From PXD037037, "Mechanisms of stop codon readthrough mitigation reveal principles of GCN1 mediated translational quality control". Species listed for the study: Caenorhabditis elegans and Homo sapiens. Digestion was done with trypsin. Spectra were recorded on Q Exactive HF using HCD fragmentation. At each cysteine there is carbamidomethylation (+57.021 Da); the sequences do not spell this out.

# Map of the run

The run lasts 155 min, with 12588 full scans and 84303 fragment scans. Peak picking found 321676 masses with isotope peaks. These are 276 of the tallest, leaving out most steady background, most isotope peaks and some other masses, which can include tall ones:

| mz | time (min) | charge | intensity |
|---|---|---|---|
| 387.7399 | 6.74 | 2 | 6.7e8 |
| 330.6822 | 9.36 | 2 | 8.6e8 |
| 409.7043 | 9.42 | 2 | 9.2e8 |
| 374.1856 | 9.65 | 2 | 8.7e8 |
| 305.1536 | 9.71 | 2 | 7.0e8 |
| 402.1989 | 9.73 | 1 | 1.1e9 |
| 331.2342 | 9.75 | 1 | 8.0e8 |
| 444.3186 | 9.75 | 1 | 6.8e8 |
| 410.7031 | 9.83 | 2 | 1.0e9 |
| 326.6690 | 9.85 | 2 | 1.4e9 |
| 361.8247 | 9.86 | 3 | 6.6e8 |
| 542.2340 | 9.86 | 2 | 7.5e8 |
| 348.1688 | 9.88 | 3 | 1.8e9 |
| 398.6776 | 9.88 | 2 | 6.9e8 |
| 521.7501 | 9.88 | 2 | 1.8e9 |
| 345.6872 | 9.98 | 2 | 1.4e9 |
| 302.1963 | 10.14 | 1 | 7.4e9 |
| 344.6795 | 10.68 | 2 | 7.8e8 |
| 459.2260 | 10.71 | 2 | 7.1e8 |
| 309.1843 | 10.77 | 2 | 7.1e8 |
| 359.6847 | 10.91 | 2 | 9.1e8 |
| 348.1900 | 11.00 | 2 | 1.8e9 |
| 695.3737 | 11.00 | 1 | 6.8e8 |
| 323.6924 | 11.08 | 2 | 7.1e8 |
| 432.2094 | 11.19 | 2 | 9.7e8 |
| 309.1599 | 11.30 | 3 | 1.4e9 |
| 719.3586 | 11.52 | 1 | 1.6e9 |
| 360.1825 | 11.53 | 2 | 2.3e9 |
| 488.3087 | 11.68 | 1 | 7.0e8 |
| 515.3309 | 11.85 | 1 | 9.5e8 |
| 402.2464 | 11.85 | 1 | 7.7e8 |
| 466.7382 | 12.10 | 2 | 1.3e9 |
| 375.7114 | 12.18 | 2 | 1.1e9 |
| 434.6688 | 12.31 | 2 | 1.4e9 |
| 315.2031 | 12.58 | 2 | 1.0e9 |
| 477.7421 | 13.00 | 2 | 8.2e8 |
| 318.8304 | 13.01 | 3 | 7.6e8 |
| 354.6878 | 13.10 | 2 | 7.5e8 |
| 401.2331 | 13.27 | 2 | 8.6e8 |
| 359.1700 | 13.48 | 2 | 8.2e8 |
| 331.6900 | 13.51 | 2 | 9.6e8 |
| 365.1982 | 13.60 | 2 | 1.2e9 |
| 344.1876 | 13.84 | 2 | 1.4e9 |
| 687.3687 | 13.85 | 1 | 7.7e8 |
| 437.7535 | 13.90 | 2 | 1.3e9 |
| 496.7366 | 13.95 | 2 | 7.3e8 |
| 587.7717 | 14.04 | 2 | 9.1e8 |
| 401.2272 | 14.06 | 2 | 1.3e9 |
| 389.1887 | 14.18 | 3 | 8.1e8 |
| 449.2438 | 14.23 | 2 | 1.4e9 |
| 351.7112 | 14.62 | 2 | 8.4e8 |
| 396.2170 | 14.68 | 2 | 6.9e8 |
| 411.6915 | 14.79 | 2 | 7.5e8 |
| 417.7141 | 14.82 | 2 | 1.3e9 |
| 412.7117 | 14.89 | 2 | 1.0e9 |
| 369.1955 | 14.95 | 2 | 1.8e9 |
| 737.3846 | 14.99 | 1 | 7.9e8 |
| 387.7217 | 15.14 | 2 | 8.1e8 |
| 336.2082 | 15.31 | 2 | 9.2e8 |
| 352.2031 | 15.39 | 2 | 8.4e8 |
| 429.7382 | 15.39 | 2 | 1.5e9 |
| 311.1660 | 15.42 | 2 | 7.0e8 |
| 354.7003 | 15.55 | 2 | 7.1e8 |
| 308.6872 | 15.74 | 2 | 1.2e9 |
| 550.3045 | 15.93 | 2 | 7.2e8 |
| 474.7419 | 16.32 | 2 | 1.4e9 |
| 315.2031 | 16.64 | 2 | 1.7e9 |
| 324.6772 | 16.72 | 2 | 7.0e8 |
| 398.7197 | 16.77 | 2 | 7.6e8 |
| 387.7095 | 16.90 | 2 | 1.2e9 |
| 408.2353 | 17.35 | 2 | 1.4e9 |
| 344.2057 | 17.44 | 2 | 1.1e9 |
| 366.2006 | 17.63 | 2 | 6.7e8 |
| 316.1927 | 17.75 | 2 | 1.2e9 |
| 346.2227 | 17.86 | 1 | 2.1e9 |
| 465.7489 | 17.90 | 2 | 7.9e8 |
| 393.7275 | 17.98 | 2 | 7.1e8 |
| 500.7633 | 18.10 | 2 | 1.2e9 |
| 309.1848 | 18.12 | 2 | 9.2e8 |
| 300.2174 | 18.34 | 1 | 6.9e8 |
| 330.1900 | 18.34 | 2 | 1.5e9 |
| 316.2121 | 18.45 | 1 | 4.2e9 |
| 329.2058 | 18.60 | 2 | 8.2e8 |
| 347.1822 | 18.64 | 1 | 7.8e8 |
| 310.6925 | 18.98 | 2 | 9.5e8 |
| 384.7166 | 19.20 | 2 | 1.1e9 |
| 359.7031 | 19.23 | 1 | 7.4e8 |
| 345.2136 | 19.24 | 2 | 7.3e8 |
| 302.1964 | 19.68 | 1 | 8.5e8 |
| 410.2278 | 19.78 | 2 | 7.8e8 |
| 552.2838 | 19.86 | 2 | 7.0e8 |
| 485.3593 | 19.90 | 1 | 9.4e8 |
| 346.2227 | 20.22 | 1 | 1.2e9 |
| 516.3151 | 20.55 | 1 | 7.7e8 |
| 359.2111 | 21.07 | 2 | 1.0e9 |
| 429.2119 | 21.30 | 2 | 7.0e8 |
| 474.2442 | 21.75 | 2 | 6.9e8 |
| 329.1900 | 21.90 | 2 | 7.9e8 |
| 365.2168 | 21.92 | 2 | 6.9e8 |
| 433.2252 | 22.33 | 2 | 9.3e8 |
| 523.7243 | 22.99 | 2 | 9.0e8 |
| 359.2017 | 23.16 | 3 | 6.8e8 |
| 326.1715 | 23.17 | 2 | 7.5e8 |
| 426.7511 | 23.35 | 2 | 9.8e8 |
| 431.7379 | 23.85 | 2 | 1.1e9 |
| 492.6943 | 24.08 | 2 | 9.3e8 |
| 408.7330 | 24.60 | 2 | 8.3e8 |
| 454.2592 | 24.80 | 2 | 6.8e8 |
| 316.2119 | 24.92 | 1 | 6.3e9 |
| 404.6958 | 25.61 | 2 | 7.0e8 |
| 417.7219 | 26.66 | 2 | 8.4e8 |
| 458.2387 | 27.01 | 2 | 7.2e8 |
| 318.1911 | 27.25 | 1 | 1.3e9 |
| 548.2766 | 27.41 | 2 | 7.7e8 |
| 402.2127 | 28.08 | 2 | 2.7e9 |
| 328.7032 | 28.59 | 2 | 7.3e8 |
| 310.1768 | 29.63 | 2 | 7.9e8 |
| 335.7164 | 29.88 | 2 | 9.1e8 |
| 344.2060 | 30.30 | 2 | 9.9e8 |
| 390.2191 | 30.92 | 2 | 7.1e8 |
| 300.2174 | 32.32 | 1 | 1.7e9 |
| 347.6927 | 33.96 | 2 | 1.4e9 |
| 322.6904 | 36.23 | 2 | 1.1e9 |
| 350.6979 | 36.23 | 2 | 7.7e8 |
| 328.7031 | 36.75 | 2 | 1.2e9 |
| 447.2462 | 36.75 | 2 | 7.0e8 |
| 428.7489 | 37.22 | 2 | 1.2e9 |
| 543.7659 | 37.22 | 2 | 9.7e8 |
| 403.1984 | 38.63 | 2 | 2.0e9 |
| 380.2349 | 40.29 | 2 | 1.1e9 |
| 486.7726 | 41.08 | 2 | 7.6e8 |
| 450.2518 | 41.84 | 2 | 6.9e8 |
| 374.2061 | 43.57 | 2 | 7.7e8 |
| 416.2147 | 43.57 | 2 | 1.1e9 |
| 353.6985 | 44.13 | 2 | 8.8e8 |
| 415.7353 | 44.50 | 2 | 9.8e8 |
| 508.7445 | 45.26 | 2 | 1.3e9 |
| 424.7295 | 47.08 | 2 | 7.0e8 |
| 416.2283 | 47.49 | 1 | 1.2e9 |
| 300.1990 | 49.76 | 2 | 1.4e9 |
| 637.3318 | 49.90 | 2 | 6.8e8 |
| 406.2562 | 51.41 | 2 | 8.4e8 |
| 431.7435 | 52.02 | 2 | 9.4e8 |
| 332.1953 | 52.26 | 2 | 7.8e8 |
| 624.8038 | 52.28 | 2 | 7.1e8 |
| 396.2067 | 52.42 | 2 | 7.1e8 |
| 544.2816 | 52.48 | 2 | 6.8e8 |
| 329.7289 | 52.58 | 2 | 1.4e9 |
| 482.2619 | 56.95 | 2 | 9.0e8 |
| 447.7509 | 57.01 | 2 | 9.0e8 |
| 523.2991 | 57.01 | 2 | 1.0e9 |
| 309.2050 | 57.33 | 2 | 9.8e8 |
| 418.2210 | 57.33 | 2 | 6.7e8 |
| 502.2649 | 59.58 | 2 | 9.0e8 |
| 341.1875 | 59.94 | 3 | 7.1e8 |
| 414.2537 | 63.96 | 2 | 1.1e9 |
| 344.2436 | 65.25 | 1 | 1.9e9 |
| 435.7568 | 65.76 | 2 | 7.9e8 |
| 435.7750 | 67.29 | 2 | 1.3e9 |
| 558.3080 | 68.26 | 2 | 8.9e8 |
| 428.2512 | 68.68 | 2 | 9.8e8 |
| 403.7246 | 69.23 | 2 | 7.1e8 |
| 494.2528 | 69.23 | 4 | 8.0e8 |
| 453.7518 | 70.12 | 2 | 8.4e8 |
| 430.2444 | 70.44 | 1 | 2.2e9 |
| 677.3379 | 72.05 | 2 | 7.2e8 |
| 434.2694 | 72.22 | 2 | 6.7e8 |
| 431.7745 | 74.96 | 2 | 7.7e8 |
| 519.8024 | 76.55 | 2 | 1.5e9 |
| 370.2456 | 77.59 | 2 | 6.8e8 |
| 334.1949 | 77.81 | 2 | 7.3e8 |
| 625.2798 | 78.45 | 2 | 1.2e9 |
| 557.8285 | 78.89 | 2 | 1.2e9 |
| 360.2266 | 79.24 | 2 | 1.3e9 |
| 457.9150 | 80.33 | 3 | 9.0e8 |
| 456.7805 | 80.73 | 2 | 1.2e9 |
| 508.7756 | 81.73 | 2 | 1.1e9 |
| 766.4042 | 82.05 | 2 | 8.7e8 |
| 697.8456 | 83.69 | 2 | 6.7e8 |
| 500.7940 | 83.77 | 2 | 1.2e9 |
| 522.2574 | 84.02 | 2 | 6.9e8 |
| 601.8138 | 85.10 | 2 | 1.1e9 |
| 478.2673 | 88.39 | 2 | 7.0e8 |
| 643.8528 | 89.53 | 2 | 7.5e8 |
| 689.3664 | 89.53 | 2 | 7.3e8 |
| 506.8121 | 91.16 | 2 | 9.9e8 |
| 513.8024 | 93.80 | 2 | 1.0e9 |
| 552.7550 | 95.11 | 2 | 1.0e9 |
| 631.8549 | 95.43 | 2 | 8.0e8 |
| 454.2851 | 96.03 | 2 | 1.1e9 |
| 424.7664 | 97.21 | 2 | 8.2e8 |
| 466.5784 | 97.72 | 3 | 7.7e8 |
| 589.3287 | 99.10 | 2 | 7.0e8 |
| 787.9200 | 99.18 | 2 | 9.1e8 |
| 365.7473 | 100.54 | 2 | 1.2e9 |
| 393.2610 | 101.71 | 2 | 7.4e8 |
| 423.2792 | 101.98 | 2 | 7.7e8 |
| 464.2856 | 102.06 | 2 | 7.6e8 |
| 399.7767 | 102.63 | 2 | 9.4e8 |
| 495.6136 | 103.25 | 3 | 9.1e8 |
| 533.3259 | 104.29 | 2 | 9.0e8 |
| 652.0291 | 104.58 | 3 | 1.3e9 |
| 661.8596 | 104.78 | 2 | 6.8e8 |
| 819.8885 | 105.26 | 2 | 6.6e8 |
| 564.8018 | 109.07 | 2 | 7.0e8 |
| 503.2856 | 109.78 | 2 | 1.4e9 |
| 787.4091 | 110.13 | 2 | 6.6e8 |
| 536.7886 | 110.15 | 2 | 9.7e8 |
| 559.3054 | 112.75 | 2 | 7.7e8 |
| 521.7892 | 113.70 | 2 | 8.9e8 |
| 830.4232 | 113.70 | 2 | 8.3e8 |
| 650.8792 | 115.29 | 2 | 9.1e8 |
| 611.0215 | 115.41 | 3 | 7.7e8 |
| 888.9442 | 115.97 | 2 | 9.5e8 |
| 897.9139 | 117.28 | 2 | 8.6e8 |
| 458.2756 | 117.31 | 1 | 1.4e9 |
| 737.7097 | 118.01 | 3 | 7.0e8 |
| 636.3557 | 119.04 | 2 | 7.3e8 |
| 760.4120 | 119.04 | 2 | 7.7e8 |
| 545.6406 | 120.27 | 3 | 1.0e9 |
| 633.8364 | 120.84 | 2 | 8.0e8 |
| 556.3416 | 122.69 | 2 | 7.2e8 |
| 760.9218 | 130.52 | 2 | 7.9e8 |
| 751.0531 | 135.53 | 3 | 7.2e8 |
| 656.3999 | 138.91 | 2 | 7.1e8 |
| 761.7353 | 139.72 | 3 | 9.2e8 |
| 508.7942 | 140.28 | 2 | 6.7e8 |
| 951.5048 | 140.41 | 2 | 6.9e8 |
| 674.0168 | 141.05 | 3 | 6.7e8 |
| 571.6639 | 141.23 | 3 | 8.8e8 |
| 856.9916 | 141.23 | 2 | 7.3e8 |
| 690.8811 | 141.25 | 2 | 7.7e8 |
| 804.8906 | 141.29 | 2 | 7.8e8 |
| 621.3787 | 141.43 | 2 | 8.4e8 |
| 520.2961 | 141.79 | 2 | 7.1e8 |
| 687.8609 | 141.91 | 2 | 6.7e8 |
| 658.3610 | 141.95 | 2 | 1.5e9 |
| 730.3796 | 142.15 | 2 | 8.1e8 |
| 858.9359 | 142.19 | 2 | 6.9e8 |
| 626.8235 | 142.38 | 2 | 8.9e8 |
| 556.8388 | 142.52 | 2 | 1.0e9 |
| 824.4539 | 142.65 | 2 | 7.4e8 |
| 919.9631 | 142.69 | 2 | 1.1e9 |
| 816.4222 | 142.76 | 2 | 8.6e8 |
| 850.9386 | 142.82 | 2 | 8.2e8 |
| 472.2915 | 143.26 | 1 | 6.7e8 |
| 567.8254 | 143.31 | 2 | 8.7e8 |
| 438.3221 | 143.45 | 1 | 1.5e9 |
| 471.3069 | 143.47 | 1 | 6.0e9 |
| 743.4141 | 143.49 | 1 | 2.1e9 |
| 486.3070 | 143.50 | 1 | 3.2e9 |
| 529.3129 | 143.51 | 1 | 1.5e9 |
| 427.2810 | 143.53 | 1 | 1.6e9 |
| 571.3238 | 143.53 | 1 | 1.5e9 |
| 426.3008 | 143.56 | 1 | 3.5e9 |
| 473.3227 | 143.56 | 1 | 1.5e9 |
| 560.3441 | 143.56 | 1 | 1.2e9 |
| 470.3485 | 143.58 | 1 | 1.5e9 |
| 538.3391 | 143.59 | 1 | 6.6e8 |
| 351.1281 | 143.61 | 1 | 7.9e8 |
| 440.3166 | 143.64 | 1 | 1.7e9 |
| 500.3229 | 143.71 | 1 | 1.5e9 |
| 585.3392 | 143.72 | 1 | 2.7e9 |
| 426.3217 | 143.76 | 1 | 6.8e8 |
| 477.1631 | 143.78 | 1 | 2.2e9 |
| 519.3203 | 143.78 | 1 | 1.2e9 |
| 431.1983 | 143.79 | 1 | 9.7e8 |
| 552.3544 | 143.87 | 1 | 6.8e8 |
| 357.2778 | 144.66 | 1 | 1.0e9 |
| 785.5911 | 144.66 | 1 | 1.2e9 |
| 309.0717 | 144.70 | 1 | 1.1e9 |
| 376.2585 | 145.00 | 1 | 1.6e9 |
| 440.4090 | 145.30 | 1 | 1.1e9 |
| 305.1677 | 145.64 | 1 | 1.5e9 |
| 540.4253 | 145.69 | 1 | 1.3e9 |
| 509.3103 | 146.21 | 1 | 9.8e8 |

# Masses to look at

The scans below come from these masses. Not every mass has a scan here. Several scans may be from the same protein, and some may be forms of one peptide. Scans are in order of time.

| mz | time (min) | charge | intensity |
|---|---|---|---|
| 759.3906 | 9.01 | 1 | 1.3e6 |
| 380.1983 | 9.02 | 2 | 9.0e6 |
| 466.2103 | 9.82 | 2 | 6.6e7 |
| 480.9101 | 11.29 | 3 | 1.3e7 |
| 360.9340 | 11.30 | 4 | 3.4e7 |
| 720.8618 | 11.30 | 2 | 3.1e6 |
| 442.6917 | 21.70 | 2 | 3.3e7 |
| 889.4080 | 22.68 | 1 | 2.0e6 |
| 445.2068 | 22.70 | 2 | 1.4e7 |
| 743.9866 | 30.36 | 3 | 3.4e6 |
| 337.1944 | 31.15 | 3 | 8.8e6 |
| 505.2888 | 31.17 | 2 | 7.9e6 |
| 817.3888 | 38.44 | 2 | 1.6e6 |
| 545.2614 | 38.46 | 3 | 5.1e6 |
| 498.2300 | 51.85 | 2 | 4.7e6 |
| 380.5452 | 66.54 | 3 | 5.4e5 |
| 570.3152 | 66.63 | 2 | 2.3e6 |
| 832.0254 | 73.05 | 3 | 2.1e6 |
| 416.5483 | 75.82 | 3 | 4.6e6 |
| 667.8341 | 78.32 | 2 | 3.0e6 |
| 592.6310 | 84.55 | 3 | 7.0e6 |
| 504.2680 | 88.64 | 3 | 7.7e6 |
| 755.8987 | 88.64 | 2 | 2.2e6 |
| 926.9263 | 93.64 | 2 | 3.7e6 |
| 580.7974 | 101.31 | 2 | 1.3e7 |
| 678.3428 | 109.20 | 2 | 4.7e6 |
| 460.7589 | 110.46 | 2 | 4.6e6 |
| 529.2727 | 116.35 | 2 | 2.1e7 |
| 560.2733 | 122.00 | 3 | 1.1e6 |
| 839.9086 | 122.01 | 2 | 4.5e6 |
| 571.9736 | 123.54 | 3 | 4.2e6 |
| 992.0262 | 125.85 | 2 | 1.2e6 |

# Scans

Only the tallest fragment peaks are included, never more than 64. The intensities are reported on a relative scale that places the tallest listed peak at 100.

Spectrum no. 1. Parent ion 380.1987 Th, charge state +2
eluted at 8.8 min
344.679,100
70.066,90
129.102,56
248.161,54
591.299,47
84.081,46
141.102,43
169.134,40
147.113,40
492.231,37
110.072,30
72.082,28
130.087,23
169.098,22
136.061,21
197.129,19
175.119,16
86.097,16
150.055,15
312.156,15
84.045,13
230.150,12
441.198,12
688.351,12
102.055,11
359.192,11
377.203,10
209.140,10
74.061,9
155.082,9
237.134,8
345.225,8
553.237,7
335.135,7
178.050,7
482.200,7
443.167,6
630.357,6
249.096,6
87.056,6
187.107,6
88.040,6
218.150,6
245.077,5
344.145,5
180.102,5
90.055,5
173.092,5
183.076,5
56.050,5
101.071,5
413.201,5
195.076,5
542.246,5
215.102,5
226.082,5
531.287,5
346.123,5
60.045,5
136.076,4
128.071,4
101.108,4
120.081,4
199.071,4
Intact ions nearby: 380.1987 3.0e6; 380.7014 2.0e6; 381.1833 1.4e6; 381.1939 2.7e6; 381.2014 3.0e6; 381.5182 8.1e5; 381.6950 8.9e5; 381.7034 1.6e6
Peak labels:
70.066,immonium P
72.082,immonium V
74.061,immonium T
84.045,immonium E-18
84.081,immonium K-17
88.040,immonium D
101.108,immonium K
102.055,immonium E
129.102,y1-18
130.087,y1-17
141.102,a2
147.113,y1
169.098,b2
169.134,internal PV-28
187.107,internal VD-28
197.129,internal PV
215.102,internal VD
230.150,y2-18
245.077,internal DE
248.161,y2
312.156,internal PVD
344.145,internal VDE
344.679,y6^2
346.123,internal DET
359.192,y3-18
377.203,y3
441.198,internal PVDE
492.231,y4
542.246,internal PVDET
591.299,y5
688.351,y6
Rank 1: APVDETK
Conf.: 0.99
From: Multidrug resistance-associated protein 5 (mrp-5, G5EE72)

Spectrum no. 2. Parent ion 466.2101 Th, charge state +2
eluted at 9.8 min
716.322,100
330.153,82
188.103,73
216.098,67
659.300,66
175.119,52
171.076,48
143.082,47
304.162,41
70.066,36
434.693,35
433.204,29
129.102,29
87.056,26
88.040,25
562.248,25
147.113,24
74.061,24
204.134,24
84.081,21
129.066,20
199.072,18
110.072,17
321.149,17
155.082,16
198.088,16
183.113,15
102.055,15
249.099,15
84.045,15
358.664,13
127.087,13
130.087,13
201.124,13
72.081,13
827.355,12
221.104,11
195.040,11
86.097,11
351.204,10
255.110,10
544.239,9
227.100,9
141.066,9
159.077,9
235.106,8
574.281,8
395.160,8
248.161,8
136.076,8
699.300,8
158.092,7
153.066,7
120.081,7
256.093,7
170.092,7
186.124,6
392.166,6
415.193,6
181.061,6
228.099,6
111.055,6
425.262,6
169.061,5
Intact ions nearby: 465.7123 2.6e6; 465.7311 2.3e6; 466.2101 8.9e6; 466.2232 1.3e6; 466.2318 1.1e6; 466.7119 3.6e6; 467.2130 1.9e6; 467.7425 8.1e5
Peak labels:
70.066,immonium P
74.061,immonium T
84.045,immonium E-18
87.056,a1
102.055,immonium E
127.087,internal GP-28
141.066,internal TG-18
155.082,internal GP
158.092,y1-17
159.077,internal TG
175.119,y1
188.103,a2
198.088,b2-18
199.072,b2-17
216.098,b2
255.110,b3-18
256.093,b3-17
304.162,y2
321.149,y5-18^2
330.153,y5^2
358.664,y6^2
415.193,y3-18
433.204,y3
544.239,y4-18
562.248,y4
659.300,y5
699.300,y6-17
716.322,y6
Rank 1: NTGPEEER
Conf.: 0.99
From: Ribonucleoside-diphosphate reductase large subunit (rnr-1, Q03604)

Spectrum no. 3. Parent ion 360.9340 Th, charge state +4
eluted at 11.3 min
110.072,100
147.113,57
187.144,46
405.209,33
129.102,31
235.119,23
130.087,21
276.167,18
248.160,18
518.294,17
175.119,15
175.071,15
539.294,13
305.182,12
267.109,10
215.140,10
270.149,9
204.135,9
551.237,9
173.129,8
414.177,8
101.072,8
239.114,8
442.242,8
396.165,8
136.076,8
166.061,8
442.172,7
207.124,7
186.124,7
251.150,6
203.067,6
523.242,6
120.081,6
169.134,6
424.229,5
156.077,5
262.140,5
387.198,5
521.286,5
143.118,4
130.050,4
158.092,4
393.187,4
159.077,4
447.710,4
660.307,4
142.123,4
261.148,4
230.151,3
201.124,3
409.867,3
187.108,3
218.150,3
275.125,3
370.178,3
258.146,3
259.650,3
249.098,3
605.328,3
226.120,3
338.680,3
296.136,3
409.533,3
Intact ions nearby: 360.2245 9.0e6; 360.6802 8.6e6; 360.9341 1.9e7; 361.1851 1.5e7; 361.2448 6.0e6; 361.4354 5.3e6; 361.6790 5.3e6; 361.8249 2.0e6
Peak labels:
110.072,immonium H
120.081,immonium F
129.102,y1-18
130.087,y1-17
147.113,y1
159.077,internal TG
186.124,y2-18
187.108,y2-17
187.144,a2
204.135,y2
207.124,internal HP-28
215.140,b2
226.120,y6^3
235.119,internal HP
239.114,internal HT
249.098,internal HE-18
251.150,internal LH
261.148,y5-18^2
267.109,internal HE
270.149,y5^2
275.125,internal HH
296.136,internal HTG
305.182,y3
338.680,y6^2
393.187,internal PHTG
396.165,internal HEF-18
409.533,y10^3
409.867,y10^3 iso1
414.177,internal HEF
424.229,y4-18
442.242,y4
521.286,y5-18
539.294,y5
551.237,internal HEFH
Rank 1: TLHEFHHPHTGK
Conf.: 0.99
From: Ribonucleoside-diphosphate reductase large subunit (rnr-1, Q03604)

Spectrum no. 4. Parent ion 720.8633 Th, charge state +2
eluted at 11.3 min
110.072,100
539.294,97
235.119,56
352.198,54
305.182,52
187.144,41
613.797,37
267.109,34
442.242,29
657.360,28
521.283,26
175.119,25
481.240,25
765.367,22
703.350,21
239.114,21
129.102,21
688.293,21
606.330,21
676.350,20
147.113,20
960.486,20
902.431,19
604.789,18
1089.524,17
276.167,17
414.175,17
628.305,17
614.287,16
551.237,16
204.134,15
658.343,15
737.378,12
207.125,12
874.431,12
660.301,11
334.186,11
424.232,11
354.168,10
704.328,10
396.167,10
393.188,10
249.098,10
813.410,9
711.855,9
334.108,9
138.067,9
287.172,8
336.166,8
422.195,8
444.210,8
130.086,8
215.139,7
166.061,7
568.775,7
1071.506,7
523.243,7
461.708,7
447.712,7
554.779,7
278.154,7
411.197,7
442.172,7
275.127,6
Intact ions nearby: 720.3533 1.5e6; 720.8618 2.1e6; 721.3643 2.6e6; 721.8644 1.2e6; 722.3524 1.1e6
The same neutral mass as scan 3, in a different charge state and at about the same time. Shared peaks include that scan's b2, y1, y2, y3, y4 and y5.
Peak labels:
110.072,immonium H
129.102,y1-18
130.086,y1-17
147.113,y1
187.144,a2
204.134,y2
207.125,internal HP-28
215.139,b2
235.119,internal HP
239.114,internal HT
249.098,internal HE-18
267.109,internal HE
275.127,internal HH
287.172,y3-18
305.182,y3
334.186,b3-18
336.166,internal PHT
352.198,b3
393.188,internal PHTG
396.167,internal HEF-18
414.175,internal HEF
422.195,internal FHH
424.232,y4-18
442.242,y4
481.240,b4
521.283,y5-18
539.294,y5
551.237,internal HEFH
568.775,b9^2
604.789,y10-18^2
613.797,y10^2
628.305,b5
658.343,y6-18
676.350,y6
711.855,precursor-18^2
737.378,a6
765.367,b6
813.410,y7
874.431,a7
902.431,b7
960.486,y8
1071.506,y9-18
1089.524,y9
Rank 1: TLHEFHHPHTGK
Conf.: 0.99
From: Ribonucleoside-diphosphate reductase large subunit (rnr-1, Q03604)

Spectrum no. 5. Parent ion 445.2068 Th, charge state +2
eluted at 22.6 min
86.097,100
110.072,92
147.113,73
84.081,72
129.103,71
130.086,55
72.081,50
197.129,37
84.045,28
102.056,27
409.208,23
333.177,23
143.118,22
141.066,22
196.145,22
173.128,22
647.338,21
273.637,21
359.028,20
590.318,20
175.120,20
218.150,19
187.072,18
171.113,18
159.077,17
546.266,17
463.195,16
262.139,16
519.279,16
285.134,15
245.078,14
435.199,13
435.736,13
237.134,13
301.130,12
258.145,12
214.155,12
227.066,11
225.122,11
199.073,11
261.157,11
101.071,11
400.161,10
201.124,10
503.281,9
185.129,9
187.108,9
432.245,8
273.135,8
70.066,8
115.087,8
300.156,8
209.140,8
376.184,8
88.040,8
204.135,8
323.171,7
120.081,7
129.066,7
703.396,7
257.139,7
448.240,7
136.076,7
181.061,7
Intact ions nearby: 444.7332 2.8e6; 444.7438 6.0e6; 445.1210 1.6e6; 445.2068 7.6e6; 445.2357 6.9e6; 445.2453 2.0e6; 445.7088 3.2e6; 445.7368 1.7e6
Peak labels:
72.081,immonium V
84.045,immonium E-18
84.081,immonium K-17
88.040,immonium D
102.056,a1
110.072,immonium H
120.081,immonium F
129.103,y1-18
130.086,y1-17
147.113,y1
227.066,b2-18
245.078,b2
262.139,y2
273.637,y4^2
323.171,y5^2
400.161,internal HFD
409.208,y3
463.195,b4-18
546.266,y4
Rank 1: EDVHFDK
Conf.: 0.98
From: Ribonucleoside-diphosphate reductase large subunit (rnr-1, Q03604)

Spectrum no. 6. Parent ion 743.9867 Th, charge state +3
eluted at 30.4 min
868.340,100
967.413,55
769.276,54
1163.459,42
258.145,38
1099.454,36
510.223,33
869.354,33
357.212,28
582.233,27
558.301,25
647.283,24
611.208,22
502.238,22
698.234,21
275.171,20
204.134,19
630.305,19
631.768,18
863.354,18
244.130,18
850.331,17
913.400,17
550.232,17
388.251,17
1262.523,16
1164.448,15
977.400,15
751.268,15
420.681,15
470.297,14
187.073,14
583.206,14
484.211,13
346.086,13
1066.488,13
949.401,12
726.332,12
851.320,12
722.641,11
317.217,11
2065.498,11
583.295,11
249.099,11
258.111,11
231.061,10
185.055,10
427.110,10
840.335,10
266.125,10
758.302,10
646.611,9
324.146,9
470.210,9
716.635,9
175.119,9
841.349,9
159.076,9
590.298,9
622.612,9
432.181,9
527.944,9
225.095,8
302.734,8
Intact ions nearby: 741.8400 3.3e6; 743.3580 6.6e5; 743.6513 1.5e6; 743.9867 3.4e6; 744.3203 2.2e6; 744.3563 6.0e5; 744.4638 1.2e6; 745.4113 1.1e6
Peak labels:
159.076,internal SA
187.073,internal GE
231.061,b2
258.145,y2-18
266.125,internal QH
324.146,y5^2
346.086,b3
357.212,internal SAVV
432.181,y7^2
484.211,b9^2
510.223,y4
582.233,y10^2
611.208,b5
631.768,y11^2
647.283,y5
698.234,b6
751.268,b7-18
758.302,y6-18
769.276,b7
850.331,b8-18
851.320,b8-17
863.354,y7
868.340,b8
913.400,y8-64
949.401,b9-18
967.413,b9
977.400,y8
1066.488,b10
1163.459,y10
1262.523,y11
Rank 1: DDDQHSAVVVGENSEHSM[+15.9949]EK via the M+1 peak
Conf.: 0.99
From: Multidrug resistance-associated protein 5 (mrp-5, G5EE72)

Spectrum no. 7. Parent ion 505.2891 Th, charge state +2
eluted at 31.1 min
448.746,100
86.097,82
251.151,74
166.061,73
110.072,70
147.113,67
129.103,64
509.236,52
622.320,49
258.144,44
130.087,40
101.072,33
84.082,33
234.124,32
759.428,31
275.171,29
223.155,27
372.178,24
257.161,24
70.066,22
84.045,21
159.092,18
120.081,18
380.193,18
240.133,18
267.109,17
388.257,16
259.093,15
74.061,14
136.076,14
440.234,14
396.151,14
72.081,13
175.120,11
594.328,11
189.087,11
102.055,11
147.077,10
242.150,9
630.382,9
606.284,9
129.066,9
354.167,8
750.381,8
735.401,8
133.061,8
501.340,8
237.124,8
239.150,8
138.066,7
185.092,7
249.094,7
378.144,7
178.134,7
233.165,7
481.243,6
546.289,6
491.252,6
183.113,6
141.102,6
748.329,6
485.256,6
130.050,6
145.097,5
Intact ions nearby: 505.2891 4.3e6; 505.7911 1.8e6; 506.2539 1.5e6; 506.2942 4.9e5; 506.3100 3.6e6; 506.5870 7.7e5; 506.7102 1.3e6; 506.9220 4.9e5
Peak labels:
84.045,immonium E-18
84.082,immonium K-17
86.097,immonium L/I
101.072,immonium Q
102.055,immonium E
110.072,immonium H
129.103,y1-18
130.087,y1-17
147.113,y1
223.155,a2
242.150,internal IQ
251.151,b2
257.161,y2-18
258.144,y2-17
259.093,internal EE
267.109,internal HE
275.171,y2
354.167,internal EEI-18
372.178,internal EEI
378.144,internal HEE-18
380.193,b3
388.257,y3
396.151,internal HEE
440.234,y7-17^2
448.746,y7^2
481.243,a4
501.340,y4
509.236,b4
594.328,a5
622.320,b5
630.382,y5
735.401,b6
759.428,y6
Rank 1: IHEEIIQK
Conf.: 0.99
From: Multidrug resistance-associated protein 5 (mrp-5, G5EE72)

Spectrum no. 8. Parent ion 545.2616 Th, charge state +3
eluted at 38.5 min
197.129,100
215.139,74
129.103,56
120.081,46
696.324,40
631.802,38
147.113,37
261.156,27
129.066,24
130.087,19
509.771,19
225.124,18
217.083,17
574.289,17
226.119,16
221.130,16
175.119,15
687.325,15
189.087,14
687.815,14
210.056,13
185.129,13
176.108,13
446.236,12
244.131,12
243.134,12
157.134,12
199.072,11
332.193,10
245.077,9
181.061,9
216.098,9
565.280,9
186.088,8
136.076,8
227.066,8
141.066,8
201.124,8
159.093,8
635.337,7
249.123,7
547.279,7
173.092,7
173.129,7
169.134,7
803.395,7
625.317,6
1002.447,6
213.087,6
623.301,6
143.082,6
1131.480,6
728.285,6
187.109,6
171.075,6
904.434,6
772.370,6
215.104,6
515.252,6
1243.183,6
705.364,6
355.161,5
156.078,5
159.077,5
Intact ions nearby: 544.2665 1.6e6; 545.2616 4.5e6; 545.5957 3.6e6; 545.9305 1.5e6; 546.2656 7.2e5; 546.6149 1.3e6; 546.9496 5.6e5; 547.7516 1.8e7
Peak labels:
129.103,y1-18
130.087,y1-17
147.113,y1
215.139,a2
225.124,b2-18
243.134,b2
244.131,y2-17
261.156,y2
446.236,y4
509.771,y9^2
547.279,y5
565.280,y10-18^2
574.289,y10^2
631.802,y11^2
687.815,y12-17^2
696.324,y12^2
Rank 1: EIEDETDRVTGQNK
Conf.: 0.99
From: Dynamin (dyn-1, P39055)

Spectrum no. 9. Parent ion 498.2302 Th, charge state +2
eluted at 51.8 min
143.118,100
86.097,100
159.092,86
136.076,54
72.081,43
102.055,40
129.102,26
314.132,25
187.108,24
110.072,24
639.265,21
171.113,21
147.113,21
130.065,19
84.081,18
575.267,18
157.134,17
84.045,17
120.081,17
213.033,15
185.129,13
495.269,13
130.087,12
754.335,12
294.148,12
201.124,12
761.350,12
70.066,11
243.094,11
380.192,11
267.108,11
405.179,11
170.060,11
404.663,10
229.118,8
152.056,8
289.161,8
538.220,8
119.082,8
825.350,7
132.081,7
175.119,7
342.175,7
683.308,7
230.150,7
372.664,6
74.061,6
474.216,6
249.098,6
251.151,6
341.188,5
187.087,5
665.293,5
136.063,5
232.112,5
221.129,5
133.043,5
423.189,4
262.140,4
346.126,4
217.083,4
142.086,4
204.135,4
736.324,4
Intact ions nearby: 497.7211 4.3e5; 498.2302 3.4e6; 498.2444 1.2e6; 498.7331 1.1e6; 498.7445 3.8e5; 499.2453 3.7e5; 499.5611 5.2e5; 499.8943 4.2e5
Peak labels:
74.061,immonium T
84.045,immonium E-18
84.081,immonium K-17
86.097,immonium L/I
102.055,immonium E
129.102,y1-18
130.087,y1-17
143.118,a2
147.113,y1
159.092,immonium W
171.113,b2
230.150,y2-64
294.148,y2
346.126,internal TDE
404.663,y6-17^2
405.179,y3-18
423.189,y3
474.216,y4-64
538.220,y4
575.267,y5-64
639.265,y5
761.350,y6-64
825.350,y6
Rank 1: GLWTDEM[+15.9949]K
Conf.: 0.99
From: Ribonucleoside-diphosphate reductase large subunit (rnr-1, Q03604)

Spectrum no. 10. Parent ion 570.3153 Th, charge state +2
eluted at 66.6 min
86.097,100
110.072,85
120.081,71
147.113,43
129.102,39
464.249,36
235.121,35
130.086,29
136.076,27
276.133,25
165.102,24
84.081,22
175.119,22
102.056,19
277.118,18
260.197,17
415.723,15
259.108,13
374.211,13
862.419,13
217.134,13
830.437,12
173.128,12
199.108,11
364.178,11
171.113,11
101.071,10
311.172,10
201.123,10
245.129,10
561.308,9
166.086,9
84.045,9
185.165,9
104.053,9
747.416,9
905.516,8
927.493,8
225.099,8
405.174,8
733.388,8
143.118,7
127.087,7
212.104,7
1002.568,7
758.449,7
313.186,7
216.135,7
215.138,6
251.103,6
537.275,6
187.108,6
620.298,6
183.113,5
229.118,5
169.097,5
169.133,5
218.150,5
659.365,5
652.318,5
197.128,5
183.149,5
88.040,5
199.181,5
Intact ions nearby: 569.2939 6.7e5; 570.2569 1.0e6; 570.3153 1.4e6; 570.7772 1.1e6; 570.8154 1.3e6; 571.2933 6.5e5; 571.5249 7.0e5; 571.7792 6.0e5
Peak labels:
84.045,immonium E-18
84.081,immonium K-17
86.097,immonium L/I
102.056,immonium E
110.072,immonium H
120.081,immonium F
129.102,y1-18
130.086,y1-17
147.113,y1
201.123,internal VE-28
217.134,internal PF-28
229.118,internal VE
235.121,b2
245.129,internal PF
260.197,y2
364.178,b3-18
561.308,precursor-18^2
652.318,b6
659.365,y6
733.388,b7-18
758.449,y7
862.419,b8-18
905.516,y8
1002.568,y9
Rank 1: HPFVGNVELK
Conf.: 0.99
From: Major facilitator superfamily (MFS) profile domain-containing protein (mfsc-1, D1MN75)

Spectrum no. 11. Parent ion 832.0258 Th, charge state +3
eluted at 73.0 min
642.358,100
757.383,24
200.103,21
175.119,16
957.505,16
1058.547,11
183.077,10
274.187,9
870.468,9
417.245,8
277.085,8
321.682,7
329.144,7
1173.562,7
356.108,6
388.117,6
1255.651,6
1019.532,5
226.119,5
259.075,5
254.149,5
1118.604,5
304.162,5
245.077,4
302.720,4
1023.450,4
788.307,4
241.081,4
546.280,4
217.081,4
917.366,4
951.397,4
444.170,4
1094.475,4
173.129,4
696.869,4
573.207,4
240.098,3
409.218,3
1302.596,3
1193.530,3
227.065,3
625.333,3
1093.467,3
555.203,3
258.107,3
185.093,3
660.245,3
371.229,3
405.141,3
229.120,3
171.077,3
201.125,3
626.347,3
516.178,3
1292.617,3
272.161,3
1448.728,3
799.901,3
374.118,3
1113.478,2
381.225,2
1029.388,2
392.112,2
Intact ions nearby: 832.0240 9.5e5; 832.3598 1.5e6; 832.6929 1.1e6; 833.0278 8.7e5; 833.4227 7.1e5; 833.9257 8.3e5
Peak labels:
173.129,internal SI-28
175.119,y1
183.077,b2-17
200.103,b2
201.125,internal SI
217.081,internal ES
226.119,internal PQ
227.065,internal ED-18
229.120,internal ID
240.098,internal QE-18
245.077,internal ED
258.107,internal QE
259.075,internal EM[+15.9949]-18
277.085,internal EM[+15.9949]
304.162,y2
321.682,y5^2
329.144,b3
356.108,internal EDE-18
374.118,internal EDE
392.112,internal M[+15.9949]ED
405.141,internal QEM[+15.9949]
417.245,y3
444.170,b4
555.203,b5-18
573.207,b5
625.333,y5-17
642.358,y5
660.245,b6
757.383,y6
788.307,b7
870.468,y7
957.505,y8
1058.547,y9
1173.562,y10
1302.596,y11
Rank 1: AQEDESQQEM[+15.9949]EDTSIDPQLER
Conf.: 0.99
From: Dynamin (dyn-1, P39055)
Further peaks fit a co-eluting peptide: SALHHVETIVSTDVR, charge 2, m/z 832.44; its peaks: b3 272.161, y2 274.187, b4 409.218, b5 546.280, y9 1019.532, y10 1118.604

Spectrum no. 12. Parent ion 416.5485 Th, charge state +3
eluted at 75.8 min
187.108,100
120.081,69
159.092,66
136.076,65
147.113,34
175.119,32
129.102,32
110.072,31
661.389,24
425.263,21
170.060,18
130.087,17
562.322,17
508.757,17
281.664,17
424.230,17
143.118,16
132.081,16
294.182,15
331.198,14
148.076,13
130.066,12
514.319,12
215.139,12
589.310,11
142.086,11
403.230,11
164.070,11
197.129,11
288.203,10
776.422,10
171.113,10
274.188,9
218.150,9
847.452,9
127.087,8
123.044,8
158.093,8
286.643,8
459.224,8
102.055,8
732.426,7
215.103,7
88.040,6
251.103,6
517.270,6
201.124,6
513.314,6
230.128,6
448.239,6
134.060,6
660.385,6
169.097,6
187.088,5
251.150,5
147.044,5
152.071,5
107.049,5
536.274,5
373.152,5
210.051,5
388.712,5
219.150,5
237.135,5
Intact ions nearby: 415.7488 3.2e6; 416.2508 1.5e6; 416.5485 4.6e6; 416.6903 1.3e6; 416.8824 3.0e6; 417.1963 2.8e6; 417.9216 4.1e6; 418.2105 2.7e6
Peak labels:
88.040,a1
110.072,immonium H
158.093,y1-17
159.092,immonium W
175.119,y1
187.108,a2
215.103,b2
237.135,internal VH
251.150,internal HL
281.664,y4^2
288.203,y2
331.198,y5^2
373.152,internal WAD
388.712,y6^2
424.230,y7^2
425.263,y3
508.757,y8-17^2
517.270,y8^2
562.322,y4
661.389,y5
776.422,y6
847.452,y7
Rank 1: DVWADVHHLR
Conf.: 0.99
From: Cuticle collagen dpy-13 (dpy-13, P17657)

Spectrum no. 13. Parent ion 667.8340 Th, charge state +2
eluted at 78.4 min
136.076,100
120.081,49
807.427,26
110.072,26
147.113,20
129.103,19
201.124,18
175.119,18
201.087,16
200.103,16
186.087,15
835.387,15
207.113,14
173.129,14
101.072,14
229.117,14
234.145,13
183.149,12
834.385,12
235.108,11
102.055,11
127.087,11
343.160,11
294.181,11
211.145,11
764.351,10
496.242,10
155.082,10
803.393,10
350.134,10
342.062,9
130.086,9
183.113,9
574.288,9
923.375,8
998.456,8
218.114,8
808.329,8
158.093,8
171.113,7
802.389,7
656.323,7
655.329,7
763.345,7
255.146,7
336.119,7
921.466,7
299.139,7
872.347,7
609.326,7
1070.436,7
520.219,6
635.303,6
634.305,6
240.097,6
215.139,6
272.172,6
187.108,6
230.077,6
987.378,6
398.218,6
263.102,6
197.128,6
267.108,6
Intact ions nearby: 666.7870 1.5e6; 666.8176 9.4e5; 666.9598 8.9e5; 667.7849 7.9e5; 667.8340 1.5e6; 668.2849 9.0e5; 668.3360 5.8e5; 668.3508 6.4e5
Peak labels:
120.081,immonium F
129.103,y1-18
130.086,y1-17
147.113,y1
201.124,a2
229.117,b2
234.145,y2
343.160,b3
350.134,internal FDS
496.242,y4
574.288,internal PTLFD
609.326,y5
807.427,y7
921.466,y8
Rank 1: LDNANPTLFDSK
Conf.: 0.99
From: MIP18 family protein F45G2.10 (F45G2.10, O62252)

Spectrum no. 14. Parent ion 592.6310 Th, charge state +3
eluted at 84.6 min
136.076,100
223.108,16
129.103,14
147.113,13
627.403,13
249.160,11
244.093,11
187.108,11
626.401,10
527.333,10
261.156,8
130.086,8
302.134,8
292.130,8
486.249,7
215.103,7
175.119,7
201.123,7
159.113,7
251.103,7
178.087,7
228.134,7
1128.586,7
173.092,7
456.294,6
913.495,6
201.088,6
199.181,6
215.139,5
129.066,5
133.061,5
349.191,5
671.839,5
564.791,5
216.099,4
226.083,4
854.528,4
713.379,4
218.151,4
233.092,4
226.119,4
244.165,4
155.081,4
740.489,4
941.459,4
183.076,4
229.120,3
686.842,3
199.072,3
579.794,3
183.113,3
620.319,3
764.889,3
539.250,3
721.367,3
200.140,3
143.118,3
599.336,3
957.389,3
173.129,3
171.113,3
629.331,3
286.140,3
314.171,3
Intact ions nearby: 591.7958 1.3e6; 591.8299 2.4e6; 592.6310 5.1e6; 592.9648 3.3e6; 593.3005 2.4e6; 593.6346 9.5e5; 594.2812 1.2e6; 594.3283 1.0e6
Peak labels:
129.066,b2
129.103,y1-18
130.086,y1-17
136.076,immonium Y
147.113,y1
200.140,y2-18
201.123,y2-17
218.151,y2
292.130,b3
349.191,y3
486.249,y4
564.791,y10^2
599.336,y5
620.319,y11-17^2
713.379,y6
913.495,y8
1128.586,y10
Rank 1: GAYIDQSQSLNIHMAK
Conf.: 0.99
From: Ribonucleoside-diphosphate reductase large subunit (rnr-1, Q03604)

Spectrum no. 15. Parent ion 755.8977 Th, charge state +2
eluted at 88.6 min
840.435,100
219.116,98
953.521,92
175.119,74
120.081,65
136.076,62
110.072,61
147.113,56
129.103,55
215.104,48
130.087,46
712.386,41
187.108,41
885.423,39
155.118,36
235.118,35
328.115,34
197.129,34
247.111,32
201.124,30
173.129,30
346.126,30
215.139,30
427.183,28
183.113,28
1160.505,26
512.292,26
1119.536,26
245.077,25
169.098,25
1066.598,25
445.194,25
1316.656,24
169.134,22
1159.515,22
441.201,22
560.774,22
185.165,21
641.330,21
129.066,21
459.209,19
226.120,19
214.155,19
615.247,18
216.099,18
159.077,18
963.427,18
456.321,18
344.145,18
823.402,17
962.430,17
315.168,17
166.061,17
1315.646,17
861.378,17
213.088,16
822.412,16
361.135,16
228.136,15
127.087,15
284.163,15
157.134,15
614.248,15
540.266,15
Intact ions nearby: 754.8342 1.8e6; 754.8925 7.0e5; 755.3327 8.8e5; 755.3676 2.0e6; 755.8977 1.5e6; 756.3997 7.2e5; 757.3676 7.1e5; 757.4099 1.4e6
Peak labels:
110.072,immonium H
175.119,y1
187.108,a2
215.104,b2
328.115,internal DET-18
344.145,b3
346.126,internal DET
427.183,b4-18
445.194,b4
459.209,internal DETL
512.292,y4
540.266,b5-18
641.330,y5
712.386,y6
822.412,y7-18
823.402,y7-17
840.435,y7
953.521,y8
1066.598,y9
Rank 1: VDETLIQAESHLR
Conf.: 0.99
From: Phosphoprotein (C05C12.5, Q17648)

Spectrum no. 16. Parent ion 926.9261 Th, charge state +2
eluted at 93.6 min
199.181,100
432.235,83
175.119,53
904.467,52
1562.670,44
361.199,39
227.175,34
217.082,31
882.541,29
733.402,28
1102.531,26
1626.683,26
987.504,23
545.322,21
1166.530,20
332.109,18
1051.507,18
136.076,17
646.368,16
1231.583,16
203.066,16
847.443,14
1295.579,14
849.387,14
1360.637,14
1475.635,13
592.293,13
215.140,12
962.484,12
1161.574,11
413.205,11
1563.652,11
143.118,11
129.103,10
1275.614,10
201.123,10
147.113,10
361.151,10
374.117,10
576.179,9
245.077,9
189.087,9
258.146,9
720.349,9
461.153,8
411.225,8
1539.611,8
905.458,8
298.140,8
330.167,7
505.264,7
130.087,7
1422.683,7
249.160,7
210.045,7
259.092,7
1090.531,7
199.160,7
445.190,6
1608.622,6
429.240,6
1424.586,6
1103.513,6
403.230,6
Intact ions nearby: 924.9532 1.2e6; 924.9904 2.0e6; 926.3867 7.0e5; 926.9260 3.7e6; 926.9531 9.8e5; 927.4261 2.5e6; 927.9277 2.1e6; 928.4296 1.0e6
Peak labels:
175.119,y1
189.087,internal ST
199.181,a2
201.123,internal IS
203.066,internal SD
215.140,internal TI
217.082,internal DE-28
227.175,b2
245.077,internal DE
259.092,internal EE
332.109,internal SDE
361.199,y2
411.225,b4-18
429.240,b4
432.235,y3
461.153,internal SDEE
545.322,y4
646.368,y5
733.402,y6
847.443,y7
904.467,y8
987.504,y9-64
1051.507,y9
1102.531,y10-64
1166.530,y10
1295.579,y11
1475.635,b14-17
1562.670,y14-64
1626.683,y14
Rank 1: LISDEEDM[+15.9949]GNSTIAWR
Conf.: 0.99
From: Multidrug resistance-associated protein 5 (mrp-5, G5EE72)

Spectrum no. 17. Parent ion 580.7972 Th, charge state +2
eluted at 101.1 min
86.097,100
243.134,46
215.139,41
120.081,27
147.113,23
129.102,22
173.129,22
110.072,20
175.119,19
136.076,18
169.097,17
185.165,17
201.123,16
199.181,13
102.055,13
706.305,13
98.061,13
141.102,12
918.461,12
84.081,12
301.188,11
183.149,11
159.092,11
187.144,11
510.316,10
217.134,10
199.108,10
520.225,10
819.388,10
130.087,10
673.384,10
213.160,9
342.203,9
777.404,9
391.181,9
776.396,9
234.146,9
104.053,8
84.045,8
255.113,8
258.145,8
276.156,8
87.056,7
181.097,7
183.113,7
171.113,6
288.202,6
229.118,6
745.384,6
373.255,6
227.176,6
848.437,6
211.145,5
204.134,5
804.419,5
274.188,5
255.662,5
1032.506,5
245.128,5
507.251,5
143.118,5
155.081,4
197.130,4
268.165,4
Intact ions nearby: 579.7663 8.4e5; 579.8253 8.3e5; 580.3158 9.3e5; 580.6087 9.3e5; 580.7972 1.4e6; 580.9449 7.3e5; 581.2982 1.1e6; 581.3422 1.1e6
Peak labels:
84.045,immonium E-18
84.081,immonium K-17
86.097,immonium L/I
102.055,immonium E
129.102,y1-18
130.087,y1-17
147.113,y1
159.092,immonium W
215.139,a2
243.134,b2
258.145,y2-18
276.156,y2
342.203,b3
391.181,y3
520.225,y4
706.305,y5
819.388,y6
918.461,y7
Rank 1: LEVLWEDEK
Conf.: 0.99
From: Multidrug resistance-associated protein 5 (mrp-5, G5EE72)

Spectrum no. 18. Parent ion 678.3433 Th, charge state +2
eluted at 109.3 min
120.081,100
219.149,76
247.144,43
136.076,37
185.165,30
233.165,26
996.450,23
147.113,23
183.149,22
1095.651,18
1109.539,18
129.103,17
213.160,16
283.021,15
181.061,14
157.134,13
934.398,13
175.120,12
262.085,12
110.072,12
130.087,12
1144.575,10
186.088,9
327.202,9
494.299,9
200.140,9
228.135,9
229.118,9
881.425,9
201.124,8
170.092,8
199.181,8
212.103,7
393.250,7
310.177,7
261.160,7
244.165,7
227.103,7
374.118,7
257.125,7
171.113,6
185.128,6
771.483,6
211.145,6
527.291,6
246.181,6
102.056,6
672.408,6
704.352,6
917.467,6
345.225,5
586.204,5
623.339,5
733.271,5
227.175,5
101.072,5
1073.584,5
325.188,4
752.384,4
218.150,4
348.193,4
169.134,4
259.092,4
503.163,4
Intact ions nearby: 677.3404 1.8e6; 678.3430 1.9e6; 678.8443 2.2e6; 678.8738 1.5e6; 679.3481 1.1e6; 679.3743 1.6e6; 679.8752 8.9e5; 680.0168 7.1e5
Peak labels:
102.056,immonium E
120.081,immonium F
129.103,y1-18
130.087,y1-17
147.113,y1
201.124,internal ID-28
219.149,a2
229.118,internal ID
233.165,internal FI-28
246.181,y2
247.144,b2
259.092,internal EE
261.160,internal FI
348.193,internal TFV
374.118,internal DEE
393.250,y3
494.299,y4
503.163,internal DEEE
623.339,y5
752.384,y6
881.425,y7
996.450,y8
1109.539,y9
Rank 1: VFIDEEETFVK
Conf.: 0.99
From: MIP18 family protein F45G2.10 (F45G2.10, O62252)

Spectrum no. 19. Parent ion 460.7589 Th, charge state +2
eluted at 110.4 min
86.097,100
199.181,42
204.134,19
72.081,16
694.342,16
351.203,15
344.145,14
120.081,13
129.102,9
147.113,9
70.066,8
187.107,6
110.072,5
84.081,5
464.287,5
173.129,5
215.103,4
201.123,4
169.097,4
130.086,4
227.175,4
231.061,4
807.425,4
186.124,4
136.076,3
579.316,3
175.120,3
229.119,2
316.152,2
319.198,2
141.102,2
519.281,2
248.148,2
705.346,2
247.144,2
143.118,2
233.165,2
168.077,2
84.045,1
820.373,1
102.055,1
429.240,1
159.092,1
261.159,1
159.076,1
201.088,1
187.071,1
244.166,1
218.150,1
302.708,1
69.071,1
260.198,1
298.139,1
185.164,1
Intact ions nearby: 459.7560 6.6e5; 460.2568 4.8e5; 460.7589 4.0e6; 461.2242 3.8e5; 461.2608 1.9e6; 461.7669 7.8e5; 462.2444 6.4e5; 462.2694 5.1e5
Peak labels:
84.081,immonium K-17
86.097,immonium L/I
120.081,immonium F
129.102,y1-18
130.086,y1-17
147.113,y1
186.124,y2-18
187.107,y2-17
199.181,a2
201.123,internal ID-28
204.134,y2
227.175,b2
229.119,internal ID
231.061,internal DD
233.165,internal LF-28
261.159,internal LF
344.145,internal IDD
351.203,y3
464.287,y4
579.316,y5
694.342,y6
807.425,y7
Rank 1: LIDDLFGK
Conf.: 0.99
From: Phosphoprotein (C05C12.5, Q17648)

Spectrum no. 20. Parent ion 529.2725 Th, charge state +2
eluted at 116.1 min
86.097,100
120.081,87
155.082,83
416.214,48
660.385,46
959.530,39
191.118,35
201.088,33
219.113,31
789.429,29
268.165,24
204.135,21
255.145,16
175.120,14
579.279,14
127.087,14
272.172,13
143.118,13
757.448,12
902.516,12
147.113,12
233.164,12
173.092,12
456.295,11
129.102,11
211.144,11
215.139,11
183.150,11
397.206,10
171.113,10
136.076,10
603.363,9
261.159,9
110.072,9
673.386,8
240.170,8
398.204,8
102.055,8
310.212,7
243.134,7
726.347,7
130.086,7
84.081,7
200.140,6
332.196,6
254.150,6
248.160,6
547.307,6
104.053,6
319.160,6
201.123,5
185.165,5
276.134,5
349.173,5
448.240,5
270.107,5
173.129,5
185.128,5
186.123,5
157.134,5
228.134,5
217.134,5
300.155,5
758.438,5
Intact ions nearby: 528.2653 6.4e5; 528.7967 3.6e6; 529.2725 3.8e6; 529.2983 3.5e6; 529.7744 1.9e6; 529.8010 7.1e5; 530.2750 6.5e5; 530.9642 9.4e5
Peak labels:
84.081,immonium K-17
86.097,immonium L/I
120.081,immonium F
129.102,y1-18
130.086,y1-17
136.076,immonium Y
147.113,y1
186.123,y2-18
191.118,a2
204.135,y2
219.113,b2
270.107,internal PDG
319.160,y3
332.196,b3
398.204,y4-18
416.214,y4
579.279,y5
726.347,y6
Rank 1: FALFYPDGK
Conf.: 0.99
From: Dynamin (dyn-1, P39055)

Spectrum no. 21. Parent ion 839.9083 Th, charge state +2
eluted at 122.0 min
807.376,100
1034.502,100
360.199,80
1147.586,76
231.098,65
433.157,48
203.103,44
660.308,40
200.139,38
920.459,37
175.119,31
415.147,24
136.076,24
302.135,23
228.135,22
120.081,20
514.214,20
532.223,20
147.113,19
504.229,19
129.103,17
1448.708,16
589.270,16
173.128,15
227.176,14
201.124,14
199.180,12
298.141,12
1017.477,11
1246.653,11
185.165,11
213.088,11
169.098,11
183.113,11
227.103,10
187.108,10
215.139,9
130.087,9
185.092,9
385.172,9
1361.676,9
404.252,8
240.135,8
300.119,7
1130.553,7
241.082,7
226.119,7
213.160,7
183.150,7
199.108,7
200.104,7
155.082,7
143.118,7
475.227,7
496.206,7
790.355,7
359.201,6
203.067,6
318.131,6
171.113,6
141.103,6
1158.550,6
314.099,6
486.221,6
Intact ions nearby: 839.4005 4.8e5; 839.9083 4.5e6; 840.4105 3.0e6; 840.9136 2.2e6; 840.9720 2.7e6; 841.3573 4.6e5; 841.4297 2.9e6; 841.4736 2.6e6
Peak labels:
120.081,immonium F
175.119,y1
185.165,internal VI-28
200.139,internal IN-28
203.067,internal SD
203.103,a2
213.088,b2-18
213.160,internal VI
228.135,internal IN
231.098,b2
300.119,b3-18
302.135,internal SDV
318.131,b3
360.199,y3
415.147,b4-18
433.157,b4
475.227,y4
504.229,a5
514.214,b5-18
532.223,b5
589.270,y5
660.308,y6
790.355,y7-17
807.376,y7
920.459,y8
1017.477,y9-17
1034.502,y9
1130.553,y10-17
1147.586,y10
1246.653,y11
1361.676,y12
1448.708,y13
Rank 1: TESDVINIFANDGQR
Conf.: 0.99
From: Multidrug resistance-associated protein 5 (mrp-5, G5EE72)

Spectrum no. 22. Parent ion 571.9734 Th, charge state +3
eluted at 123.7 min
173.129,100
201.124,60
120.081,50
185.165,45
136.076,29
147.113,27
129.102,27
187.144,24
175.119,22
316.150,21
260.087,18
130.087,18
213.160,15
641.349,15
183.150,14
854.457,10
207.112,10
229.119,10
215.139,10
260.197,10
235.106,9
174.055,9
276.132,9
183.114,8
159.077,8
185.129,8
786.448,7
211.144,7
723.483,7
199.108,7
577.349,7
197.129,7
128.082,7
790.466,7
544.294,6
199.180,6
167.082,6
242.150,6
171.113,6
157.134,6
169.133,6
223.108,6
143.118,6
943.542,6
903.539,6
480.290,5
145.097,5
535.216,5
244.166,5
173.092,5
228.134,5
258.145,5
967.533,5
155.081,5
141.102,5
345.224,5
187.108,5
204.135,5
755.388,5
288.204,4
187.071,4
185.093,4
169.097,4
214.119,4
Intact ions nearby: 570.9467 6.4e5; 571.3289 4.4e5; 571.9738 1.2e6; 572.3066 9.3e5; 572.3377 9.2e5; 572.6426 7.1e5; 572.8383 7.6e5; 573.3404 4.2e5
Peak labels:
120.081,immonium F
129.102,y1-18
130.087,y1-17
147.113,y1
185.165,a2
213.160,b2
258.145,internal LSG
260.087,internal SGD
260.197,y2
480.290,y4-64
544.294,y4
577.349,y5-64
641.349,y5
755.388,y6
854.457,y7
903.539,y8-64
967.533,y8
Rank 1: VLSGDFQIVNPHM[+15.9949]LK
Conf.: 0.99
From: Ribonucleoside-diphosphate reductase large subunit (rnr-1, Q03604)

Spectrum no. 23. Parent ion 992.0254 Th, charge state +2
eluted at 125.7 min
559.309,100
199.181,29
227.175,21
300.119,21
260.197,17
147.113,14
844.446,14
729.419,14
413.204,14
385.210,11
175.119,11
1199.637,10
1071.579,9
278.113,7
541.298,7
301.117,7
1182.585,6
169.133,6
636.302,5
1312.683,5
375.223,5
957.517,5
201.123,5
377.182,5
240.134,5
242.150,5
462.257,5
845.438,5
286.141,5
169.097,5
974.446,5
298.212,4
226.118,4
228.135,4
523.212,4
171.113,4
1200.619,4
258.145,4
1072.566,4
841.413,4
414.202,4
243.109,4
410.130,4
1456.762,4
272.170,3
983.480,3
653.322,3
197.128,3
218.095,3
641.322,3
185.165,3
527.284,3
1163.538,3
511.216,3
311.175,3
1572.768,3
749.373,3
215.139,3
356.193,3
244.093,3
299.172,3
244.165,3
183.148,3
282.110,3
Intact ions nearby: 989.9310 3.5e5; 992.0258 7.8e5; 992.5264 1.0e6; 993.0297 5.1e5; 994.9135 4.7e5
Peak labels:
147.113,y1
171.113,internal GI
199.181,a2
201.123,internal SI
227.175,b2
228.135,internal NI
240.134,internal GSI-18
242.150,internal IQ
243.109,internal QN
258.145,internal GSI
260.197,y2
282.110,internal PSD-18
286.141,internal IDG
298.212,b3
299.172,internal IAN
300.119,internal PSD
301.117,internal ANN[+0.9840]
356.193,internal IQN
375.223,y3
413.204,internal IPSD
462.257,y4
527.284,b5
541.298,y5-18
559.309,y5
653.322,b7-18
729.419,y7
844.446,y8
957.517,y9
1071.579,y10
1182.585,y11-17
1199.637,y11
1456.762,y14
Rank 1: LIANN[+0.9840]GSIQNIDGIPSDIK
Conf.: 0.85
Other candidates: LIAN[+0.9840]NGSIQNIDGIPSDIK (prob. 0.15)
From: Ribonucleoside-diphosphate reductase large subunit (rnr-1, Q03604)

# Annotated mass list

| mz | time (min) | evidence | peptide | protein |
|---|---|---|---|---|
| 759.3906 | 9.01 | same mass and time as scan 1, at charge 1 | APVDETK | mrp-5 |
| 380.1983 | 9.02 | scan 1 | APVDETK | mrp-5 |
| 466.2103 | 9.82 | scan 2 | NTGPEEER | rnr-1 |
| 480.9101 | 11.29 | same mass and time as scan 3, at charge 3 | TLHEFHHPHTGK | rnr-1 |
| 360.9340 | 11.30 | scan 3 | TLHEFHHPHTGK | rnr-1 |
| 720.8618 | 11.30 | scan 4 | TLHEFHHPHTGK | rnr-1 |
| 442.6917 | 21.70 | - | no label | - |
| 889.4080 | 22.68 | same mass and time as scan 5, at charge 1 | EDVHFDK | rnr-1 |
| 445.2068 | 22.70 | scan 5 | EDVHFDK | rnr-1 |
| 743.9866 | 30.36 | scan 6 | DDDQHSAVVVGENSEHSM[+15.9949]EK via the M+1 peak | mrp-5 |
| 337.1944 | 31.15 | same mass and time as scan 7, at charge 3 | IHEEIIQK | mrp-5 |
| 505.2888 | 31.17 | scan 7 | IHEEIIQK | mrp-5 |
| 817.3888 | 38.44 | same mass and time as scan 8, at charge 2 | EIEDETDRVTGQNK | dyn-1 |
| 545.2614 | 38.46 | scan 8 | EIEDETDRVTGQNK | dyn-1 |
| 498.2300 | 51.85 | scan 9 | GLWTDEM[+15.9949]K | rnr-1 |
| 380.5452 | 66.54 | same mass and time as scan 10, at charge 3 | HPFVGNVELK | mfsc-1 |
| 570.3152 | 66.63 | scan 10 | HPFVGNVELK | mfsc-1 |
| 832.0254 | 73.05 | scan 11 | AQEDESQQEM[+15.9949]EDTSIDPQLER | dyn-1 |
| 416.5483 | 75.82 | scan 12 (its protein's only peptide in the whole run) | DVWADVHHLR | dpy-13 (rests on one peptide) |
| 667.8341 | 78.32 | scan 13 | LDNANPTLFDSK | F45G2.10 |
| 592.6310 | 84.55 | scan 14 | GAYIDQSQSLNIHMAK | rnr-1 |
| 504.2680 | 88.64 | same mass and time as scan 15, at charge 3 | VDETLIQAESHLR | C05C12.5 |
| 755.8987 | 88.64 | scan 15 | VDETLIQAESHLR | C05C12.5 |
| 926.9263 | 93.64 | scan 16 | LISDEEDM[+15.9949]GNSTIAWR | mrp-5 |
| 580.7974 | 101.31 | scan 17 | LEVLWEDEK | mrp-5 |
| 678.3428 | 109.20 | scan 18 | VFIDEEETFVK | F45G2.10 |
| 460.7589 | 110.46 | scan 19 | LIDDLFGK | C05C12.5 |
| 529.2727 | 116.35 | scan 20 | FALFYPDGK | dyn-1 |
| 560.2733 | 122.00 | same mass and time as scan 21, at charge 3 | TESDVINIFANDGQR | mrp-5 |
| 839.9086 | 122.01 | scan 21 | TESDVINIFANDGQR | mrp-5 |
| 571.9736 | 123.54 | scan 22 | VLSGDFQIVNPHM[+15.9949]LK | rnr-1 |
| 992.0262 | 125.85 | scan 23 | LIANN[+0.9840]GSIQNIDGIPSDIK (site uncertain) | rnr-1 |

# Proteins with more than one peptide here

- Scans 1, 6, 7, 16, 17 and 21: 6 peptides of Multidrug resistance-associated protein 5 (mrp-5, G5EE72). These scans cover residues 117-125, 245-259, 478-484, 647-654, 750-765 and 1352-1371 of its 1427 residues.
- Scans 2, 3, 4, 5, 9, 14, 22 and 23: 7 peptides of Ribonucleoside-diphosphate reductase large subunit (rnr-1, Q03604). These scans cover residues 17-23, 106-117, 323-330, 635-649, 655-662, 665-683 and 705-720 of its 788 residues.
- Scans 8, 11 and 20: 3 peptides of Dynamin (dyn-1, P39055). These scans cover residues 102-115, 585-593 and 631-651 of its 830 residues.
- Scans 13 and 18: 2 peptides of MIP18 family protein F45G2.10 (F45G2.10, O62252). These scans cover residues 6-17 and 70-80 of its 160 residues.
- Scans 15 and 19: 2 peptides of Phosphoprotein (C05C12.5, Q17648). These scans cover residues 18-30 and 128-135 of its 149 residues.